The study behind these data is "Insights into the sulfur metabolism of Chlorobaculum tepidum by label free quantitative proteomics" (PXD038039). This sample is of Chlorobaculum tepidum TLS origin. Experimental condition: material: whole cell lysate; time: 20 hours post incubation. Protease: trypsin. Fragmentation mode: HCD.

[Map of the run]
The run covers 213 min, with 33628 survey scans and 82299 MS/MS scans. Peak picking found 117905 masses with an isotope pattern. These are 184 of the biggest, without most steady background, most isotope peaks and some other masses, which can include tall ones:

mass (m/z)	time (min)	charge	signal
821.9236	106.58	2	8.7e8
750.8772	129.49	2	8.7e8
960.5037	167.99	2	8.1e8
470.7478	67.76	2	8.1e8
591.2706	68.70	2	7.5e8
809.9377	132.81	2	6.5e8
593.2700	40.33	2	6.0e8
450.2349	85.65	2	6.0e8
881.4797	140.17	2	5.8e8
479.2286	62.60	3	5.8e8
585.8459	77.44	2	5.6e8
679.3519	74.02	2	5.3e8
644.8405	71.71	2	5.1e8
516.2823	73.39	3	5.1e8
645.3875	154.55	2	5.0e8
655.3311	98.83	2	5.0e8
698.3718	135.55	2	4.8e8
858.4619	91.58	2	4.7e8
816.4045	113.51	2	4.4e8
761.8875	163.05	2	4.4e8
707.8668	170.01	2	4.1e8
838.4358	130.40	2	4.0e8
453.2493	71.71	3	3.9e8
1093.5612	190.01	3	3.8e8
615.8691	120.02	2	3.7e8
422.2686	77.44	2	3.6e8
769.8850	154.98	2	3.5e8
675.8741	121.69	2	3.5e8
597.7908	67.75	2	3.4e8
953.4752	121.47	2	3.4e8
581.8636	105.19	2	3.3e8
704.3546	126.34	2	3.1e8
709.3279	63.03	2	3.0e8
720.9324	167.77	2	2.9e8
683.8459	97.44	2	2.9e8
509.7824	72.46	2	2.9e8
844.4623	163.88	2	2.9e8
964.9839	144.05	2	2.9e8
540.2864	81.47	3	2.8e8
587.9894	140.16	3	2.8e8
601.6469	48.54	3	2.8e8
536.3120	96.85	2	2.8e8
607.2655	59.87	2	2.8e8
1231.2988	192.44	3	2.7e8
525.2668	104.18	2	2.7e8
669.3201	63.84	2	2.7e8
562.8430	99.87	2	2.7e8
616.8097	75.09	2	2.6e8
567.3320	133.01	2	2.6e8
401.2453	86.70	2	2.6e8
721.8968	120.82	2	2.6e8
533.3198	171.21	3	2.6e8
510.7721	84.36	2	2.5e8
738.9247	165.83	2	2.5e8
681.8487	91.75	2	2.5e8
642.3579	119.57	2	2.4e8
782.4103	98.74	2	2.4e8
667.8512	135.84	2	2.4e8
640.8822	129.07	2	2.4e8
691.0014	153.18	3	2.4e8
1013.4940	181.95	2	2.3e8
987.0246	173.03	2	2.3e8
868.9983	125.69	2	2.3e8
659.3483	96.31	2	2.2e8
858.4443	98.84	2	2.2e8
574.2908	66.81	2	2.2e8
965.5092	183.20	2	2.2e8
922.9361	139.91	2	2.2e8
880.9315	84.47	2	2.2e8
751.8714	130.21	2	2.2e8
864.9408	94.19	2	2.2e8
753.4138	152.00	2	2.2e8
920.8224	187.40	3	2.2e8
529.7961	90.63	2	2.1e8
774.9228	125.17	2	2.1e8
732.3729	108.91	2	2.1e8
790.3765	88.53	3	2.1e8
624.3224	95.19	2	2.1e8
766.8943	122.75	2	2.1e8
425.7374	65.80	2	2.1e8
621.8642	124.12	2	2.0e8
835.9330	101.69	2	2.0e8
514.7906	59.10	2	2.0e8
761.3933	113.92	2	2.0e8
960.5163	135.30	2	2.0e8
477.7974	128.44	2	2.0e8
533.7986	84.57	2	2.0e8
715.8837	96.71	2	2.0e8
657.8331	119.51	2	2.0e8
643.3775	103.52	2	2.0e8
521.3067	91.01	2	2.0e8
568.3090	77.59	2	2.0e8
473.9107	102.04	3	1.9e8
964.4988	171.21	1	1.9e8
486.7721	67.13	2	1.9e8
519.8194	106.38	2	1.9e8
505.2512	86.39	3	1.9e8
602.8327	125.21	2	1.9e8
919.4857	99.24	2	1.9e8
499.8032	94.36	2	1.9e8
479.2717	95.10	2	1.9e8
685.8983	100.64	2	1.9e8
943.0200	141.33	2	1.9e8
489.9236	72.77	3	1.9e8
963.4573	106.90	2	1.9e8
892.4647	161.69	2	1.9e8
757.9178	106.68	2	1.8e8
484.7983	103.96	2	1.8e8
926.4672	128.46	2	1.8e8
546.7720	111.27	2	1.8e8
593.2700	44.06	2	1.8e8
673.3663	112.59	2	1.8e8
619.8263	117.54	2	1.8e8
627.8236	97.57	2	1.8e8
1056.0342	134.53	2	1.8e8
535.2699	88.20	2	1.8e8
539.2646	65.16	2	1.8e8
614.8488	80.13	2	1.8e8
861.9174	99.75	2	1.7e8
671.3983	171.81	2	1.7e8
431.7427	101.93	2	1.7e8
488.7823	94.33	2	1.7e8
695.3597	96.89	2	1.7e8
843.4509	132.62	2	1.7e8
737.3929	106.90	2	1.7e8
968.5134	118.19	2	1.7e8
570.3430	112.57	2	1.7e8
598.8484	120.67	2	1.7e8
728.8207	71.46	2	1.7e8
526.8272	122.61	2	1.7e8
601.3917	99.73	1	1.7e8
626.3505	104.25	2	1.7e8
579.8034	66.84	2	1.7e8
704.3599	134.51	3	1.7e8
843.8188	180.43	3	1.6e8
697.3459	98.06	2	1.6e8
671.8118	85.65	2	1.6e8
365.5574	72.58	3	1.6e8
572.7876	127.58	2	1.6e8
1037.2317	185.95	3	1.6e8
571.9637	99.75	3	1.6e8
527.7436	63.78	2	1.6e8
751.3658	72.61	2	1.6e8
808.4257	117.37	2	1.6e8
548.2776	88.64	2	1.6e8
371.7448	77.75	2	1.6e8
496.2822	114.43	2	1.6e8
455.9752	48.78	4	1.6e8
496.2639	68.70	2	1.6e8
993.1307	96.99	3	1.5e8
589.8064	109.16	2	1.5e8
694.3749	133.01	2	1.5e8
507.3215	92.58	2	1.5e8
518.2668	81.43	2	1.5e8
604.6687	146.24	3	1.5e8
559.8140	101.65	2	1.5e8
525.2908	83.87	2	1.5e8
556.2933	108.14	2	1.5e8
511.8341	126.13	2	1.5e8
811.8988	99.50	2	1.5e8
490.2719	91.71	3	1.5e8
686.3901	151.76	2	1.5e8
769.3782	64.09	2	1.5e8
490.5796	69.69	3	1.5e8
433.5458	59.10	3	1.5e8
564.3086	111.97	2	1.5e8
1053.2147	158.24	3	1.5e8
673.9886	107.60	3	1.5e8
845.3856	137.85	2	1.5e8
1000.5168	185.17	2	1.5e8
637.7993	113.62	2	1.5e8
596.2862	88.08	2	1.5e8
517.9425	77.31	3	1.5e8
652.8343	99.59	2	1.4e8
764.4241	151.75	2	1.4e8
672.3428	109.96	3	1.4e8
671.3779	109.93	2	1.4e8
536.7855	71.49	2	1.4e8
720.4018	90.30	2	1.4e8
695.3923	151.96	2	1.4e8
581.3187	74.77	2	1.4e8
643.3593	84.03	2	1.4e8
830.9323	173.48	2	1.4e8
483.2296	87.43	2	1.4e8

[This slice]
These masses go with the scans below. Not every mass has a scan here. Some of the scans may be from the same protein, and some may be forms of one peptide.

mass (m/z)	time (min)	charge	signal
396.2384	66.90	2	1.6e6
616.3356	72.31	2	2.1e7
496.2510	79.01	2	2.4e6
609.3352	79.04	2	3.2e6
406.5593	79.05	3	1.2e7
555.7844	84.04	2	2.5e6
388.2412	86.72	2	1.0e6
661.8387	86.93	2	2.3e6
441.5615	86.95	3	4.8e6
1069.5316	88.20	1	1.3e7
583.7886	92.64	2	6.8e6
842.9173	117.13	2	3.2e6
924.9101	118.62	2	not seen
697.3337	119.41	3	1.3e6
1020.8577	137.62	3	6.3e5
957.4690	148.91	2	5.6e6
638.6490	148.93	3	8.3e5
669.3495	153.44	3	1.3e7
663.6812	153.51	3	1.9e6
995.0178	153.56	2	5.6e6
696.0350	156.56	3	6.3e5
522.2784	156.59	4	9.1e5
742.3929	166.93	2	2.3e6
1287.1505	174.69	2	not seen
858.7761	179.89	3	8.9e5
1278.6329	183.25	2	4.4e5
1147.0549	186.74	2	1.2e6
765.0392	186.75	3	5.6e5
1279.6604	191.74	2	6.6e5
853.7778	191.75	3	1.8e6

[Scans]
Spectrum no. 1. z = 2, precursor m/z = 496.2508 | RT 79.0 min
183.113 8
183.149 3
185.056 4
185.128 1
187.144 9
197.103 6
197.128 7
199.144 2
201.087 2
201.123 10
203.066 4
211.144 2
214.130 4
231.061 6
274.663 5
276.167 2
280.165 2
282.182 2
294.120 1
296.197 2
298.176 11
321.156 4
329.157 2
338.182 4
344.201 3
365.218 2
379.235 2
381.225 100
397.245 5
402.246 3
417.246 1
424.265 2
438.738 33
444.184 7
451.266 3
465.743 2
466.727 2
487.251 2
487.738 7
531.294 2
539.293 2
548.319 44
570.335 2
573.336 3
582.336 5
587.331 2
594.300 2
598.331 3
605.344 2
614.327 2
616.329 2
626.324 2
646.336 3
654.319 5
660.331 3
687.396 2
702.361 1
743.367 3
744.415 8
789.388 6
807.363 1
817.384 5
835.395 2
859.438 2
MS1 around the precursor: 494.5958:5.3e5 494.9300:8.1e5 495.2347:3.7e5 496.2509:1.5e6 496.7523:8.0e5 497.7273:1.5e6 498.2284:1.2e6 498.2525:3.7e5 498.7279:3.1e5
Peptide: DDGRPLYR
Confidence: near certain
Matched peaks:
ion	m/z
int(PL-CO)	183.149
a2	203.066
int(PL)	211.144
int(GR)	214.130
b2	231.061
y4++	274.663
y2-NH3	321.156
int(DGR)	329.157
y2	338.182
y5-NH3++	344.201
y6++	381.225
int(GRPL)	424.265
y7++	438.738
b4	444.184
y3	451.266
parent-H2O++	487.251
parent-NH3++	487.738
y4-NH3	531.294
y4	548.319
a6	626.324
b6	654.319
y5-NH3	687.396
y6-NH3	744.415
a7	789.388
b7	817.384
y7-NH3	859.438

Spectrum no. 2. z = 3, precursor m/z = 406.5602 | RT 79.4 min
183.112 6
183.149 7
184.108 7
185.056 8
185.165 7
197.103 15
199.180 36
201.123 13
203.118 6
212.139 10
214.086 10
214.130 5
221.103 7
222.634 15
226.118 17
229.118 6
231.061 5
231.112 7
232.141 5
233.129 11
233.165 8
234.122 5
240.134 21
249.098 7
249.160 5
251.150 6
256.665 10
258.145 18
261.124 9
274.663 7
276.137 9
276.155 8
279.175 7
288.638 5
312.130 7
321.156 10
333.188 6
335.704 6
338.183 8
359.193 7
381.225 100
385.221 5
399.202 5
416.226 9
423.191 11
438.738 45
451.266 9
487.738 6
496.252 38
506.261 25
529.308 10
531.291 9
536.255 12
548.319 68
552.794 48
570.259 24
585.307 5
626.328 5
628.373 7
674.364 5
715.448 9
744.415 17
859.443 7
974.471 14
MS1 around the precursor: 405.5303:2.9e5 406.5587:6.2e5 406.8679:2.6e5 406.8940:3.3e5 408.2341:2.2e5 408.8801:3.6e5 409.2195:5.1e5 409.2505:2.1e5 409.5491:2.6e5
Compared with scan 1, this peptide measures about 226.17 Da heavier. Shared peaks include that scan's y2, y3, y4, y4++, y6++ and y7++.
Peptide: ILDDGRPLYR
Confidence: near certain
Matched peaks:
ion	m/z
a2	199.180
int(LD-CO)	201.123
int(GR)	214.130
int(LD)	229.118
int(DD)	231.061
y4++	274.663
y2-NH3	321.156
y2	338.183
y6++	381.225
y7++	438.738
y3	451.266
y8-NH3++	487.738
y8++	496.252
y4-NH3	531.291
y4	548.319
y9++	552.794
y6-NH3	744.415
y7-NH3	859.443
y8-NH3	974.471

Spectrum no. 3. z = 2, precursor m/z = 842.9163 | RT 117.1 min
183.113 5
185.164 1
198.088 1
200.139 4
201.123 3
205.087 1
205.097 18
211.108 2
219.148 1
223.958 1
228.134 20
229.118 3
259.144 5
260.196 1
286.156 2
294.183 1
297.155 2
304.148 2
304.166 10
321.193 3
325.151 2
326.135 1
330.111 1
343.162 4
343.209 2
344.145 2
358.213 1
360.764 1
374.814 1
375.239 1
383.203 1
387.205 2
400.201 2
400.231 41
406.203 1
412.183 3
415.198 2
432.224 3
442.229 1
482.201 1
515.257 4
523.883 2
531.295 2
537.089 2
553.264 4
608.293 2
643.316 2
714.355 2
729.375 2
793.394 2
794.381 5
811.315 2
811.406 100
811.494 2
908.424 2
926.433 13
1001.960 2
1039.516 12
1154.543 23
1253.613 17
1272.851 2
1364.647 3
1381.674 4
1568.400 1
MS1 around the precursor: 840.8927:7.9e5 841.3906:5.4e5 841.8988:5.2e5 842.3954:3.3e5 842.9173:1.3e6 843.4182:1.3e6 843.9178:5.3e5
Peptide: GFVQVDLDPAQDGPAR
Confidence: near certain
Matched peaks:
ion	m/z
int(VQ-CO)	200.139
int(DL-CO)	201.123
b2	205.097
int(VQ)	228.134
int(DL)	229.118
b3-H2O	286.156
int(PAQ)	297.155
b3	304.166
int(QVD)	343.162
y3	343.209
int(DLD)	344.145
y4-NH3	383.203
y4	400.231
y8++	406.203
int(DPAQ)	412.183
b4-NH3	415.198
b4	432.224
int(VQVD)	442.229
y5	515.257
b5	531.295
y6	643.316
y7	714.355
y8-H2O	793.394
y8-NH3	794.381
y8	811.406
y9-H2O	908.424
y9	926.433
y10	1039.516
y11	1154.543
y12	1253.613
y13-NH3	1364.647
y13	1381.674

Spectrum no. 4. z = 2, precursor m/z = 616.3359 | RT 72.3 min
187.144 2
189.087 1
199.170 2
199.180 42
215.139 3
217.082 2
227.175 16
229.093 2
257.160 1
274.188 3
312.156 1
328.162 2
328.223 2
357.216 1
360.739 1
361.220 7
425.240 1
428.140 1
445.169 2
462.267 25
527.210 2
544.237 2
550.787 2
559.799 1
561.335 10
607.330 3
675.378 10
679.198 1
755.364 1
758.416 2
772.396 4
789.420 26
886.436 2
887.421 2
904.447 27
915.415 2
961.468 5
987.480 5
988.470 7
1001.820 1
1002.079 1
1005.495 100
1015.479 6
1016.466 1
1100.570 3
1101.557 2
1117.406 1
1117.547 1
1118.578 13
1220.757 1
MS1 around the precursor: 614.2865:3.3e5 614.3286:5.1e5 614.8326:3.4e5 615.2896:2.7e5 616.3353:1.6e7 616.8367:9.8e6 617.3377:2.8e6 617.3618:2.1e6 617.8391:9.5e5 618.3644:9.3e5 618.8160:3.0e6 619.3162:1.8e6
Peptide: ILTDNNVTSVR
Confidence: near certain
Matched peaks:
ion	m/z
int(LT-CO)	187.144
int(TS)	189.087
a2	199.180
int(LT)	215.139
int(TD)	217.082
b2	227.175
int(NN)	229.093
y2-NH3	257.160
y2	274.188
int(NNV)	328.162
b3	328.223
y3	361.220
b4-H2O	425.240
int(TDNN)	445.169
y4	462.267
y10-H2O++	550.787
y10++	559.799
y5	561.335
parent-H2O++	607.330
y6	675.378
y7-NH3	772.396
y7	789.420
y8-H2O	886.436
y8-NH3	887.421
y8	904.447
y9-H2O	987.480
y9-NH3	988.470
y9	1005.495
y10-H2O	1100.570
y10-NH3	1101.557
y10	1118.578

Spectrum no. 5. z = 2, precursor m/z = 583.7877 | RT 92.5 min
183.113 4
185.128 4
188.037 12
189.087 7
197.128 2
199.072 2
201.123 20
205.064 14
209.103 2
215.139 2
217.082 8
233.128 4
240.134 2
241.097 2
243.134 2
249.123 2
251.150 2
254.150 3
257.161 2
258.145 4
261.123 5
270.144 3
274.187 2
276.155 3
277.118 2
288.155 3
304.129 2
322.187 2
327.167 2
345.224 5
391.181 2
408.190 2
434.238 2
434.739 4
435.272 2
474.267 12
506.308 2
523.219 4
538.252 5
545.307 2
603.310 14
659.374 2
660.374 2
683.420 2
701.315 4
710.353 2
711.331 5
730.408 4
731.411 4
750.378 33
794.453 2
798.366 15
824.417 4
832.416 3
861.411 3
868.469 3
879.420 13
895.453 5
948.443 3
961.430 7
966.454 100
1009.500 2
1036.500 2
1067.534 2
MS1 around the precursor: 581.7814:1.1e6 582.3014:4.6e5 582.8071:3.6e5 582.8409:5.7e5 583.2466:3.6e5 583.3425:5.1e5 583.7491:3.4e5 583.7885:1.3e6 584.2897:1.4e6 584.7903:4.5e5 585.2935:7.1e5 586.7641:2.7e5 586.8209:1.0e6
Peptide: SISEFEEAVR
Confidence: near certain
Matched peaks:
ion	m/z
b2-H2O	183.113
int(SE-CO)	189.087
int(SE-H2O)	199.072
b2	201.123
int(SE)	217.082
int(EF-CO)	249.123
y2-NH3	257.161
b3-H2O	270.144
y2	274.187
int(EF)	277.118
b3	288.155
y3	345.224
y4	474.267
y5	603.310
y6	750.378
y7-H2O	861.411
y7	879.420
y8-H2O	948.443
y8	966.454
Likely interfering peptide: GM(+15.99)YPYFDEK, charge 2, m/z 583.25; its peaks: b2 205.064, y2 276.155, y3 391.181, y4 538.252, y5 701.315, y6 798.366, y7 961.430

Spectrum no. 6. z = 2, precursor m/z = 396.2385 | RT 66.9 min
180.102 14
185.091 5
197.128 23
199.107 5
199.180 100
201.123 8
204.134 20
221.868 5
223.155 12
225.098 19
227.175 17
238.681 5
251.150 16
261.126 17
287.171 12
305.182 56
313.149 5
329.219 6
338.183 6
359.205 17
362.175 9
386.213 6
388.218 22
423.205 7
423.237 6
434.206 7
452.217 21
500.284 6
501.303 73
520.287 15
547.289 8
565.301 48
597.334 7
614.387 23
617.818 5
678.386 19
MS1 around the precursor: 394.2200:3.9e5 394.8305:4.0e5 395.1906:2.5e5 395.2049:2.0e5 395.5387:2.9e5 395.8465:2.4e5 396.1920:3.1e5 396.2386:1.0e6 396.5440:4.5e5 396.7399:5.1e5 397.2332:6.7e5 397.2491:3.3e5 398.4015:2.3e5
Peptide: LILM(+15.99)TGK
Confidence: near certain
Matched peaks:
ion	m/z
a2	199.180
y2	204.134
b2	227.175
int(LM(+15.99))	261.126
y3-H2O	287.171
y3	305.182
int(LM(+15.99)T)	362.175
y4-CH4SO	388.218
y4-H2O	434.206
y4	452.217
y5-CH4SO	501.303
y5-H2O	547.289
y5	565.301
y6-CH4SO	614.387
y6	678.386

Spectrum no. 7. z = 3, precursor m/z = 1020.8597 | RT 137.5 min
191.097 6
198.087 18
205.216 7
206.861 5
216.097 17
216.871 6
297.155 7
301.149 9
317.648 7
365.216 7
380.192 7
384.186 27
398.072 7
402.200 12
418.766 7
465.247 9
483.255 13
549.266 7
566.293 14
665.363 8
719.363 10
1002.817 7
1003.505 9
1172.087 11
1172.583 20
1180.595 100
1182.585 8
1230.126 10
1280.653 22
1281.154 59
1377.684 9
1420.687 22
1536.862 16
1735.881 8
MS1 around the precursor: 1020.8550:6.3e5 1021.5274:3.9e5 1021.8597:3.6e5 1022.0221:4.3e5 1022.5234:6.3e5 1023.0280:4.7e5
Peptide: SVNTVTVPAWNNAGVLPPIRPNASGNSGDR
Confidence: toss-up
Matched peaks:
ion	m/z
int(NT-H2O)	198.087
int(NT)	216.097
b3	301.149
b4-H2O	384.186
b4	402.200
b5-H2O	483.255
y14++	719.363
y20++	1003.505
y23-NH3++	1172.087
y23-NH3++ 13C	1172.583
y23++	1180.595
y24++	1230.126
y25++	1280.653
y25++ 13C	1281.154
b28-NH3++	1377.684
y14-NH3	1420.687

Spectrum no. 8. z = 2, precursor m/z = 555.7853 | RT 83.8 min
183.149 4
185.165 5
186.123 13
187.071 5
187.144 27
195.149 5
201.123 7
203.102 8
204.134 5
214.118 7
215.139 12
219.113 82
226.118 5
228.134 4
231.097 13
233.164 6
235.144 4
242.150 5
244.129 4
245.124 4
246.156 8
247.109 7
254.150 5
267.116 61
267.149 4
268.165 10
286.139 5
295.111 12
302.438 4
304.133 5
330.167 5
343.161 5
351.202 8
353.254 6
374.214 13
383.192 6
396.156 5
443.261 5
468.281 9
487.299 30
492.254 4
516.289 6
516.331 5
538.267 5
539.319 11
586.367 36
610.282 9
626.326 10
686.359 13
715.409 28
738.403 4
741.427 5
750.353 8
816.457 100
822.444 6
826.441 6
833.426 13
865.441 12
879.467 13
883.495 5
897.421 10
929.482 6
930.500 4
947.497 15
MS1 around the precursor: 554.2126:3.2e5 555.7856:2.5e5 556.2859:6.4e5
Peptide: YMTEVLQAR
Confidence: near certain
Matched peaks:
ion	m/z
int(TE-CO)	203.102
int(TE)	231.097
int(LQ)	242.150
y2	246.156
a2	267.116
b2	295.111
int(TEV)	330.167
y3	374.214
b3	396.156
y4	487.299
y5	586.367
y6	715.409
y7	816.457
y8-H2O	929.482
y8	947.497

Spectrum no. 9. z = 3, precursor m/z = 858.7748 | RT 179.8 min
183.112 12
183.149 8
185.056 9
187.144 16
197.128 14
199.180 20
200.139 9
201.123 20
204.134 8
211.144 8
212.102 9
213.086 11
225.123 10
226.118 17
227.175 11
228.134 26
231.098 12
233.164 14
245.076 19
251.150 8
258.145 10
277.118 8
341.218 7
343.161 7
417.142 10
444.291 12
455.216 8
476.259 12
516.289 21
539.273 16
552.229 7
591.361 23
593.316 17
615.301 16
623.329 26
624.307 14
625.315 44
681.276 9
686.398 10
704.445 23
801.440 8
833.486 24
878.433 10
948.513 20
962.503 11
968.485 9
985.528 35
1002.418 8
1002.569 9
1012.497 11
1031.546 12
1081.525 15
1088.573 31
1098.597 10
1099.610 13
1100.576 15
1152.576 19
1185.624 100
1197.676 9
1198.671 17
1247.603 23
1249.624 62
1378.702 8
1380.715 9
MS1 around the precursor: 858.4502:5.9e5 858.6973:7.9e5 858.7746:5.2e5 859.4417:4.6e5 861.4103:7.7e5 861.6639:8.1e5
Peptide: GLDGVQAEELSILPGM(+15.99)DEIFGLVR
Confidence: very likely
Matched peaks:
ion	m/z
a3	258.145
b4	343.161
int(PGM(+15.99)D)	417.142
y4	444.291
y9-H2O++	539.273
y5	591.361
y11-CH4SO++	593.316
y11++	625.315
y6	704.445
y7	833.486
y8	948.513
b10	1012.497
y9-CH4SO	1031.546
b11-H2O	1081.525
y10-CH4SO	1088.573
y10	1152.576
y11-CH4SO	1185.624
y11	1249.624

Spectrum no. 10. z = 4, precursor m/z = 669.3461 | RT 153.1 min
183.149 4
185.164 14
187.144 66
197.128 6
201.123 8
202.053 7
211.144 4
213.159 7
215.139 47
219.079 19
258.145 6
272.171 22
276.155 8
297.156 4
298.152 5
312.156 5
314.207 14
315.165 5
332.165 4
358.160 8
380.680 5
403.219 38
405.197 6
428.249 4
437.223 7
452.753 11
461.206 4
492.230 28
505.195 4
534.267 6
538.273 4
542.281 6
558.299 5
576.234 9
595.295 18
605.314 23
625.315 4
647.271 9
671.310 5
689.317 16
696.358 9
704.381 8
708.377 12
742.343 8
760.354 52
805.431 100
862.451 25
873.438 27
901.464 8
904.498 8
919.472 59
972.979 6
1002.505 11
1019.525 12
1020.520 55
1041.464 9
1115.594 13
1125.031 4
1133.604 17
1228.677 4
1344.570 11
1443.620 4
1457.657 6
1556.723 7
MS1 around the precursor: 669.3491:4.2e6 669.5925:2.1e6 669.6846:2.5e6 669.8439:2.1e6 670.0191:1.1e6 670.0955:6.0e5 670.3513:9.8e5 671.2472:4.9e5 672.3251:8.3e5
Peptide: TLVLSTDPAHSLADSFDVPLGHEPR
Confidence: very likely
Matched peaks:
ion	m/z
a2	187.144
b2-H2O	197.128
b2	215.139
y2	272.171
y5++	298.152
int(DVP)	312.156
b3	314.207
y7++	403.219
y8++	452.753
int(PLGHE)	534.267
y4	538.273
y5	595.295
y6	708.377
y7	805.431
y8	904.498
y18++	972.979
y9-NH3	1002.505
y9	1019.525
Likely interfering peptide: AM(+15.99)LEDIAILTGGTVISEEK, charge 3, m/z 669.35; its peaks: b2 219.079, y2 276.155, b3 332.165, y3 405.197, b4 461.206, y4 492.230, b5 576.234, y5 605.314, b6 689.317, y6 704.381, b7 760.354, y8 862.451, b8 873.438, y9 919.472, y10 1020.520, y11 1133.604

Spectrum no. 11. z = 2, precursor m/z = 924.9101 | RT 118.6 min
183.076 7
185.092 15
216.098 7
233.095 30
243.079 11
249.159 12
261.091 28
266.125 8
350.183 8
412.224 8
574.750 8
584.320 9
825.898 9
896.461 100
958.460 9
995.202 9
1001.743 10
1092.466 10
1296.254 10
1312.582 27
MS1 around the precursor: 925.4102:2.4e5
Peptide: EMLYGDEDPSQVYFR
Confidence: very likely
Matched peaks:
ion	m/z
int(PS)	185.092
int(SQ)	216.098
a2	233.095
b2-H2O	243.079
b2	261.091
y4	584.320
y7	896.461
y11	1312.582

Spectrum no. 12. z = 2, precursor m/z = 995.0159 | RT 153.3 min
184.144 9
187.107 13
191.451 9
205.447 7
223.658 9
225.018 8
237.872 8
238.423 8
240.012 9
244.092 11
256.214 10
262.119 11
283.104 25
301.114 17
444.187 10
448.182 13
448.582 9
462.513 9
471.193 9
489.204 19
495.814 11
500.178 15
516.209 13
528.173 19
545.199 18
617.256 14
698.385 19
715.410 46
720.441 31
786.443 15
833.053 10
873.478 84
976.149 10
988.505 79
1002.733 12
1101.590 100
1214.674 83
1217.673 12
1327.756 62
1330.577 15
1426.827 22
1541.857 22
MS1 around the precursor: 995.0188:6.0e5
Peptide: EGNFDVLIIDSAPTGTALR
Confidence: near certain
Matched peaks:
ion	m/z
int(NF)	262.119
b3-H2O	283.104
b3	301.114
b4	448.182
b5-H2O	545.199
y7-NH3	698.385
y7	715.410
y8	786.443
y9	873.478
y10	988.505
y11	1101.590
y12	1214.674
y13	1327.756
y14	1426.827
y15	1541.857

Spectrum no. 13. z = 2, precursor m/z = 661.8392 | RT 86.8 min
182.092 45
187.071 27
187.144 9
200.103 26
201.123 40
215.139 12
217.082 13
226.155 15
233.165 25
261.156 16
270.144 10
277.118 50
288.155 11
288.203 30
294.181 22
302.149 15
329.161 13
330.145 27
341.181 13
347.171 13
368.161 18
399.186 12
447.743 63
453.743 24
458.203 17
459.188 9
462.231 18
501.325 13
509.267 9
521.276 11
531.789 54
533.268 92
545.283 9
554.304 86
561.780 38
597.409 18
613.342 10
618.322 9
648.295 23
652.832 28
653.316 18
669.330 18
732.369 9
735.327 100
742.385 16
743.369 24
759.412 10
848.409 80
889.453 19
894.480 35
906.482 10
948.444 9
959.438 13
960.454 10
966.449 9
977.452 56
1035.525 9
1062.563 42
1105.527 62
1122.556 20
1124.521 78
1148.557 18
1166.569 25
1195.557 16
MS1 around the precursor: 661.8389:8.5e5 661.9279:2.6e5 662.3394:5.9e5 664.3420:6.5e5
Relative to scan 5, this peptide measures about 156.10 Da heavier. The peaks in common include that scan's b2 and b3. Moved by the same mass: that scan's y3 to 501.325 (y4 here), y5 to 759.412 (y6 here), y6 to 906.482 (y7 here), y7 to 1035.525 (y8 here), y8 to 1122.556 (y9 here).
Peptide: SISEFEEAVRR
Confidence: near certain
Matched peaks:
ion	m/z
b2	201.123
b3-H2O	270.144
b3	288.155
b4-H2O	399.186
y7++	453.743
y4	501.325
y9++	561.780
y5-NH3	613.342
y10++	618.322
parent-H2O++	652.832
y6-NH3	742.385
y6	759.412
y7-NH3	889.453
y7	906.482
y8	1035.525
y9-NH3	1105.527
y9	1122.556
b10	1148.557

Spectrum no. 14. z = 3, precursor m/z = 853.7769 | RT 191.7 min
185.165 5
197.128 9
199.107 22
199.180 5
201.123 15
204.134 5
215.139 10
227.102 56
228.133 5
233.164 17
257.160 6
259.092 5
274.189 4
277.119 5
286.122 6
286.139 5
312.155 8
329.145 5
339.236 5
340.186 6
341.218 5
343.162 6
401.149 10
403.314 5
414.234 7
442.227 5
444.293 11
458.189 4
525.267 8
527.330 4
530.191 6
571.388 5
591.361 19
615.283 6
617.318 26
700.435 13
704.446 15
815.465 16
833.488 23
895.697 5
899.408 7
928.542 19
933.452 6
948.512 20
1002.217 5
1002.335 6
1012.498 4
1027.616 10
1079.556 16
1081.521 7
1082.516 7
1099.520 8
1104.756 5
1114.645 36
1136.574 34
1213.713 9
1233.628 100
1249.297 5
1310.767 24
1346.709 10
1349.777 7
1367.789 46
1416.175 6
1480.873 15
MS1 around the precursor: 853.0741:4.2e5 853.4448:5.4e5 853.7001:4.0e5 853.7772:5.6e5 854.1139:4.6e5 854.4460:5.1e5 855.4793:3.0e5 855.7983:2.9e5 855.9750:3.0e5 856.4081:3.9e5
Peptide: GLDGVQAEELSILPGMDEIFGLVR picked at isotope +1
Confidence: near certain
Matched peaks:
ion	m/z
int(LS)	201.123
int(VQ)	228.133
y2-NH3	257.160
int(EE)	259.092
y2	274.189
int(PGM)	286.122
b3	286.139
int(QAE)	329.145
b4	343.162
int(PGMD)	401.149
a5	414.234
b5	442.227
y4	444.293
int(QAEE)	458.189
int(PGMDE)	530.191
y5	591.361
y11++	617.318
y6	704.446
y7-H2O	815.465
y7	833.488
b9	899.408
y8	948.512
b10	1012.498
y9	1079.556
b11-H2O	1081.521
b11-H2O 13C	1082.516
b11	1099.520
y10	1136.574
y11	1233.628
y12	1346.709

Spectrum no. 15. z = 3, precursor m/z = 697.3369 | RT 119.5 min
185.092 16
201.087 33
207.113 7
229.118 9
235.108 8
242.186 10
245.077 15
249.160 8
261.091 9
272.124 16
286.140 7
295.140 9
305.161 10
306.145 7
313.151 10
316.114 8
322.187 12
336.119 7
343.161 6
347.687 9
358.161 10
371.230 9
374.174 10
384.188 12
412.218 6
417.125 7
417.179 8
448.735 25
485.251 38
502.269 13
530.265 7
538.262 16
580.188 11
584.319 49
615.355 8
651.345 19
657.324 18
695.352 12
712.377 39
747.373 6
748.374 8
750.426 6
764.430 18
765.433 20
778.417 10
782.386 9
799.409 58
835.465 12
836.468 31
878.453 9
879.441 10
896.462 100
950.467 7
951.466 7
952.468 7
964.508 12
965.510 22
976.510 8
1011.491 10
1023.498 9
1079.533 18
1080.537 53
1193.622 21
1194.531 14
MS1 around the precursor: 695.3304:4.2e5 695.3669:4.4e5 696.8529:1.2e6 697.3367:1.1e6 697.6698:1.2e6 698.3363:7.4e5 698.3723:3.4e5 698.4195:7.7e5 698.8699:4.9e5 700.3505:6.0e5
Compared with scan 11, this peptide measures about 241.18 Da heavier. Shared peaks include that scan's y4 and y7. Moved by the same mass: scan 11's b2 to 502.269 (b4 here).
Peptide: LKEMLYGDEDPSQVYFR
Confidence: near certain
Matched peaks:
ion	m/z
int(PS)	185.092
b2	242.186
int(DE)	245.077
int(EM)	261.091
int(PSQ-H2O)	295.140
y2-NH3	305.161
int(PSQ)	313.151
y2	322.187
int(YGD)	336.119
b3	371.230
int(EML)	374.174
int(PSQV)	412.218
int(GDED)	417.125
y7++	448.735
y3	485.251
b4	502.269
int(QVYF)	538.262
y4	584.319
b5	615.355
y5-NH3	695.352
y5	712.377
a6	750.426
b6	778.417
y6-NH3	782.386
y6	799.409
y7-H2O	878.453
y7-NH3	879.441
y7	896.462
b8	950.467
b8 13C	951.466
b8 13C2	952.468
y8	1011.491
b10	1194.531

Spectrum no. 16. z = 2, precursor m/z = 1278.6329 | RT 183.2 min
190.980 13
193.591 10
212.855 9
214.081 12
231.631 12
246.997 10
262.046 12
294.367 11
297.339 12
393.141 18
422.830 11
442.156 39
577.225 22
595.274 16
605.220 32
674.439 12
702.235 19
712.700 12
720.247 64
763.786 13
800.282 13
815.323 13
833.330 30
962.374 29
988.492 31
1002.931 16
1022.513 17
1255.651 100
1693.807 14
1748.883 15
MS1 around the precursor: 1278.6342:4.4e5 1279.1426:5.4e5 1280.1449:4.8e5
Peptide: (-17.03)-QSEGGYDLELLLPGLPDDSVQLSK
Confidence: very likely
Matched peaks:
ion	m/z
int(GGYD)	393.141
b5	442.156
a6	577.225
int(PGLPDD)	595.274
b6	605.220
b7-H2O	702.235
b7	720.247
b8-H2O	815.323
b8	833.330
b9	962.374
y9	988.492
y12	1255.651

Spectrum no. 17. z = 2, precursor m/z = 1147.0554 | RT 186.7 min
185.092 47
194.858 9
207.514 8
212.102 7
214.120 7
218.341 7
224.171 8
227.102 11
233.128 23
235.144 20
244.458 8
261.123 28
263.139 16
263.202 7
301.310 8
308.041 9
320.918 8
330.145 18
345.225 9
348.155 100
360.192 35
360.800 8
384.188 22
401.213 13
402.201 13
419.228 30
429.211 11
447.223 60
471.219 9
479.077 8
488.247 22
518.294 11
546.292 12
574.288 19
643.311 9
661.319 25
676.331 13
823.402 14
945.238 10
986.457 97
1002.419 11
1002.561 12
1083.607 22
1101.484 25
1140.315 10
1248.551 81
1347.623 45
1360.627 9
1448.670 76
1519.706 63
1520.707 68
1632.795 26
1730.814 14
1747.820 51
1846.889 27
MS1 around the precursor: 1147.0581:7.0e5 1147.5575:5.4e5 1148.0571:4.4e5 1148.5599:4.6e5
Peptide: SPYVVDLATVFDYFSTSPER
Confidence: near certain
Matched peaks:
ion	m/z
b2	185.092
int(PE)	227.102
int(PY-CO)	233.128
int(YV-CO)	235.144
int(PY)	261.123
int(YV)	263.139
b3-H2O	330.145
b3	348.155
int(PYV)	360.192
y3-NH3	384.188
y3	401.213
a4	419.228
b4-H2O	429.211
b4	447.223
y4-NH3	471.219
y4	488.247
a5	518.294
b5	546.292
int(PYVVD)	574.288
b6-H2O	643.311
b6	661.319
y6	676.331
y7	823.402
y8	986.457
y9	1101.484
y10	1248.551
y11	1347.623
y12	1448.670
y13	1519.706
y13 13C	1520.707
y14	1632.795
y15	1747.820
y16	1846.889

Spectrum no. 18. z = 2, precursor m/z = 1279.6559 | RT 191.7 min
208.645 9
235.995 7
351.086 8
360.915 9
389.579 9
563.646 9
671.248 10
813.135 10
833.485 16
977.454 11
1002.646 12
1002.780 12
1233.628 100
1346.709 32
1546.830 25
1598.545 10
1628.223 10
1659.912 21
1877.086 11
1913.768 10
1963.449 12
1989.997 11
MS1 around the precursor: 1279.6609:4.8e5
Peptide: GLDGVQAEELSILPGMDEIFGLVR
Confidence: toss-up
Matched peaks:
ion	m/z
y7	833.485
y11	1233.628
y12	1346.709
y14	1546.830
y15	1659.912

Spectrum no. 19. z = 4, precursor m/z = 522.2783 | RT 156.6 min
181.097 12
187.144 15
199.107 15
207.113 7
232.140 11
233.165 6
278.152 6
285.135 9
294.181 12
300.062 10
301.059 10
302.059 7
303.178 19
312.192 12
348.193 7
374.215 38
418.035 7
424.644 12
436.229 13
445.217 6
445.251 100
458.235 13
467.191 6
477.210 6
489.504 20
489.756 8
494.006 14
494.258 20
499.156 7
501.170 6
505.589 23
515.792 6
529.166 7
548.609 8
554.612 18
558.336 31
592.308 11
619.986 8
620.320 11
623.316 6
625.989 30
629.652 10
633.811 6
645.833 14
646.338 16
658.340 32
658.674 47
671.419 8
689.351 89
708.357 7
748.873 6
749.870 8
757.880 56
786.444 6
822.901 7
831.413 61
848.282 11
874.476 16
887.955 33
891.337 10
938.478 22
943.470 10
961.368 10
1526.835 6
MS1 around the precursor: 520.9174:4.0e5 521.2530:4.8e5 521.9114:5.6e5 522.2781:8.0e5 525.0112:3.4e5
Peptide: IPTLFHSMERPVLEFNR
Confidence: near certain
Matched peaks:
ion	m/z
int(PT-H2O)	181.097
int(PT)	199.107
int(FH)	285.135
b3-H2O	294.181
b3	312.192
y3	436.229
y16++++	494.006
y16++++ 13C	494.258
y12+++	505.589
y8++	515.792
y13+++	554.612
y14+++	592.308
y15+++	625.989
y10++	645.833
b11-H2O++	646.338
y16+++	658.340
y16+++ 13C	658.674
y11++	689.351
y12-H2O++	748.873
y12++	757.880
y13-NH3++	822.901
y13++	831.413
y7	874.476
y14++	887.955
y15++	938.478

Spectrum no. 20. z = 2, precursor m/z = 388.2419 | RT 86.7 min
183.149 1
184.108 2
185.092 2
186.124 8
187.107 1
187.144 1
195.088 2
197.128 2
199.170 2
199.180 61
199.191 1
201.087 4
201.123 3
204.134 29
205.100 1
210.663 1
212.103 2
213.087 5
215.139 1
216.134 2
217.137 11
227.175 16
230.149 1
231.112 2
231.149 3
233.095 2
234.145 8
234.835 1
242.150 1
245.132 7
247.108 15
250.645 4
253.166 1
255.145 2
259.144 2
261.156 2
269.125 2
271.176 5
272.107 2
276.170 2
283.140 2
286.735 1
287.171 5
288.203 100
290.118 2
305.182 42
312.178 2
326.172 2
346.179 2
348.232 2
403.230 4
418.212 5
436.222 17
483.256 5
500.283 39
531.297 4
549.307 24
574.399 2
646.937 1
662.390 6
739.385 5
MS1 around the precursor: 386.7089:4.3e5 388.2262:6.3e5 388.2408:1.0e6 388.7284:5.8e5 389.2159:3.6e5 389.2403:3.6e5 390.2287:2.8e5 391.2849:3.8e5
Compared with scan 6, this peptide measures about 15.99 Da lighter. The peaks in common include scan 6's b2, y2 and y3. Moved by the same mass: that scan's y4 to 436.222, y5 to 549.307, y6 to 662.390.
Peptide: LILMTGK
Confidence: near certain
Matched peaks:
ion	m/z
y2-H2O	186.124
y2-NH3	187.107
a2	199.180
y2	204.134
int(MT-CO)	205.100
int(LM-CO)	217.137
b2	227.175
int(MT)	233.095
int(LM)	245.132
int(MTG-H2O)	272.107
y3-H2O	287.171
int(MTG)	290.118
y3	305.182
int(LMT)	346.179
y4-H2O	418.212
y4	436.222
y5-H2O	531.297
y5	549.307
y6	662.390

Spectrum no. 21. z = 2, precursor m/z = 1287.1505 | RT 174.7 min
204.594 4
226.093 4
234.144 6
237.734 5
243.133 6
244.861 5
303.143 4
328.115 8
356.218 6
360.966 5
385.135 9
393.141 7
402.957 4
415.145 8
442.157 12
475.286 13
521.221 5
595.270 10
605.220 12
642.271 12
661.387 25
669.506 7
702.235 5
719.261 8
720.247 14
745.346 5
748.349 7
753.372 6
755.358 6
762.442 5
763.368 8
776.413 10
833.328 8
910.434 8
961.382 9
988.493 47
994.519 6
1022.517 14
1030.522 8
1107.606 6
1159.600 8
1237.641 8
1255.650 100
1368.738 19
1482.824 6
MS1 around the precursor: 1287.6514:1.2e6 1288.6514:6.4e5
Peptide: QSEGGYDLELLLPGLPDDSVQLSK
Confidence: very likely
Matched peaks:
ion	m/z
y2	234.144
int(LE)	243.133
b3-NH3	328.115
int(LEL)	356.218
b4-NH3	385.135
int(GGYD)	393.141
int(PDDS)	415.145
b5-NH3	442.157
y4	475.286
int(YDLE)	521.221
int(PGLPDD)	595.270
b6-NH3	605.220
int(PDDSVQ)	642.271
y6	661.387
b7-H2O	719.261
b7-NH3	720.247
y7	776.413
b8-NH3	833.328
b9-H2O	961.382
y9	988.493
y12-H2O	1237.641
y12	1255.650
y13	1368.738

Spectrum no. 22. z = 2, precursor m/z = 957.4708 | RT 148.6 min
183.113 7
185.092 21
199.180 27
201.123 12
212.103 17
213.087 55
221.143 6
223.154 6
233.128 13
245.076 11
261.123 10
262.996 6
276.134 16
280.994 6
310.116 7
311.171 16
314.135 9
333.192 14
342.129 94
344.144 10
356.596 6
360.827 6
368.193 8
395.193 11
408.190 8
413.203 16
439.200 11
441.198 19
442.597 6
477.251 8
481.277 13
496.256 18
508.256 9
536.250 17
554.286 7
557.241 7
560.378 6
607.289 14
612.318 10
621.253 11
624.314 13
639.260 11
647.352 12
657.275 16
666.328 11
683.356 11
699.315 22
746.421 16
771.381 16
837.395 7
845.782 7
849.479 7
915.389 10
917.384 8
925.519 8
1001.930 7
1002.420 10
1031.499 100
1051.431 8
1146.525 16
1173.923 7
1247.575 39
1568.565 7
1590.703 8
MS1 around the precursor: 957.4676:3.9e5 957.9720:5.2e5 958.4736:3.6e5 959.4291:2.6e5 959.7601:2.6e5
Peptide: IIPDEVTDPYFQYWK
Confidence: near certain
Matched peaks:
ion	m/z
a2	199.180
int(TDP)	314.135
y2	333.192
int(PDE)	342.129
int(DEV)	344.144
int(PYF)	408.190
int(VTDP)	413.203
int(YFQ)	439.200
int(PDEV)	441.198
y3	496.256
int(PYFQ)	536.250
y4-NH3	607.289
y4	624.314
int(PDEVTD)	657.275
int(PYFQY)	699.315
y5	771.381
y7	1031.499
y8	1146.525
y9	1247.575
y12	1590.703

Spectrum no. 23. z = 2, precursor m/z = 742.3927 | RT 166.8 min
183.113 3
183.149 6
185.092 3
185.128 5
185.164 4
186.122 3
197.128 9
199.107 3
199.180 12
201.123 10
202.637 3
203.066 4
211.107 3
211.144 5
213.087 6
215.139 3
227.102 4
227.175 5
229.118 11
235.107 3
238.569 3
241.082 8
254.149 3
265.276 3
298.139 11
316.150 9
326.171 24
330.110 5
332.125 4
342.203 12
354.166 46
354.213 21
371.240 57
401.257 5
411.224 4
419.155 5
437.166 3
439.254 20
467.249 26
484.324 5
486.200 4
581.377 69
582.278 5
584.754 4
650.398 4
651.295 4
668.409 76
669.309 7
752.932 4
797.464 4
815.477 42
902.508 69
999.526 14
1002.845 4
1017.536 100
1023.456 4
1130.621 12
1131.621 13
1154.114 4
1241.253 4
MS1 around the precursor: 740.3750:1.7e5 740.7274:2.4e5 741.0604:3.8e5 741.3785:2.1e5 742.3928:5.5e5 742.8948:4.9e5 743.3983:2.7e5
Peptide: (-17.03)-QEIIDSFSPLPVR
Confidence: near certain
Matched peaks:
ion	m/z
int(PL-CO)	183.149
int(SP)	185.092
int(PV)	197.128
int(II-CO)	199.180
int(ID-CO)	201.123
int(DS)	203.066
int(PL)	211.144
a2	213.087
int(II)	227.175
int(ID)	229.118
int(SF)	235.107
b2	241.082
int(IDS-H2O)	298.139
int(IDS)	316.150
a3	326.171
int(IID)	342.203
b3	354.166
y3-NH3	354.213
y3	371.240
int(DSFS)	437.166
a4	439.254
b4	467.249
y4	484.324
y5	581.377
b5	582.278
y6-H2O	650.398
b6-H2O	651.295
y6	668.409
b6	669.309
y7-H2O	797.464
y7	815.477
y8	902.508
y9-H2O	999.526
y9	1017.536
y10	1130.621
y10 13C	1131.621

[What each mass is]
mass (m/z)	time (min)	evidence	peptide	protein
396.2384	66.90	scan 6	LILM(+15.99)TGK	arsenite-transporting ATPase (Q8KAT5)
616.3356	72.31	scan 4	ILTDNNVTSVR	arsenite-transporting ATPase (Q8KAT5)
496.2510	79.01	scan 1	DDGRPLYR	pyrF
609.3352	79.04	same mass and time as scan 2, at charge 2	ILDDGRPLYR	pyrF
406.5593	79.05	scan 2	ILDDGRPLYR	pyrF
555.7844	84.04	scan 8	YMTEVLQAR	arsenite-transporting ATPase (Q8KAT5)
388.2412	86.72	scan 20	LILMTGK	arsenite-transporting ATPase (Q8KAT5)
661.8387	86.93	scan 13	SISEFEEAVRR	pyrF
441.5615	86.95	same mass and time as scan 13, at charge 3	SISEFEEAVRR	pyrF
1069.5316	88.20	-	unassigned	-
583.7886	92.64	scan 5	SISEFEEAVR	pyrF
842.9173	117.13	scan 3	GFVQVDLDPAQDGPAR	Uncharacterized protein (Q8KEK8)
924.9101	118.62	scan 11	EMLYGDEDPSQVYFR	arsenite-transporting ATPase (Q8KAT5)
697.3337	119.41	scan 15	LKEMLYGDEDPSQVYFR	arsenite-transporting ATPase (Q8KAT5)
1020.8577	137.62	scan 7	SVNTVTVPAWNNAGVLPPIRPNASGNSGDR (uncertain)	Uncharacterized protein (Q8KEK8), if the peptide is right
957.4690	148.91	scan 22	IIPDEVTDPYFQYWK	arsenite-transporting ATPase (Q8KAT5)
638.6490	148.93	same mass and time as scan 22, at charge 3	IIPDEVTDPYFQYWK	arsenite-transporting ATPase (Q8KAT5)
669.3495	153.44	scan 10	TLVLSTDPAHSLADSFDVPLGHEPR	arsenite-transporting ATPase (Q8KAT5)
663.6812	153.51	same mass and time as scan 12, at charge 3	EGNFDVLIIDSAPTGTALR	arsenite-transporting ATPase (Q8KAT5)
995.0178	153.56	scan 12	EGNFDVLIIDSAPTGTALR	arsenite-transporting ATPase (Q8KAT5)
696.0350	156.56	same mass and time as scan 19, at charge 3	IPTLFHSMERPVLEFNR	pyrF
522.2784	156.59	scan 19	IPTLFHSMERPVLEFNR	pyrF
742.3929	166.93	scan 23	(-17.03)-QEIIDSFSPLPVR	arsenite-transporting ATPase (Q8KAT5)
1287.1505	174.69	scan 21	QSEGGYDLELLLPGLPDDSVQLSK	arsenite-transporting ATPase (Q8KAT5)
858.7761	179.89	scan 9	GLDGVQAEELSILPGM(+15.99)DEIFGLVR	arsenite-transporting ATPase (Q8KAT5)
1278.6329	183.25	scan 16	(-17.03)-QSEGGYDLELLLPGLPDDSVQLSK	arsenite-transporting ATPase (Q8KAT5)
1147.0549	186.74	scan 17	SPYVVDLATVFDYFSTSPER	Uncharacterized protein (Q8KEK8)
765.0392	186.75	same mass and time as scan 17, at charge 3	SPYVVDLATVFDYFSTSPER	Uncharacterized protein (Q8KEK8)
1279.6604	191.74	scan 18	GLDGVQAEELSILPGMDEIFGLVR (uncertain)	arsenite-transporting ATPase (Q8KAT5), if the peptide is right
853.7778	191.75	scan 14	GLDGVQAEELSILPGMDEIFGLVR picked at isotope +1	arsenite-transporting ATPase (Q8KAT5)

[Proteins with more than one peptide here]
- Scans 1, 2, 5, 13 and 19: 5 peptides of Orotidine-5'-phosphate decarboxylase (pyrF, Q8KG39). These scans cover residues 30-46, 159-168 and 251-261 of its 274 residues.
- Scans 3 and 17: 2 peptides of Uncharacterized protein (CT0680, Q8KEK8). These scans cover residues 32-51 and 168-183 of its 185 residues. Scan 7 may belong here too.
- Scans 4, 6, 8, 9, 10, 11, 12, 14, 15, 16, 20, 21, 22 and 23: 11 peptides of arsenite-transporting ATPase (CT2070, Q8KAT5). These scans cover residues 3-9, 32-56, 83-115, 122-140, 204-214, 249-263, 271-283, 301-317 and 325-348 of its 394 residues. Scan 18 may belong here too.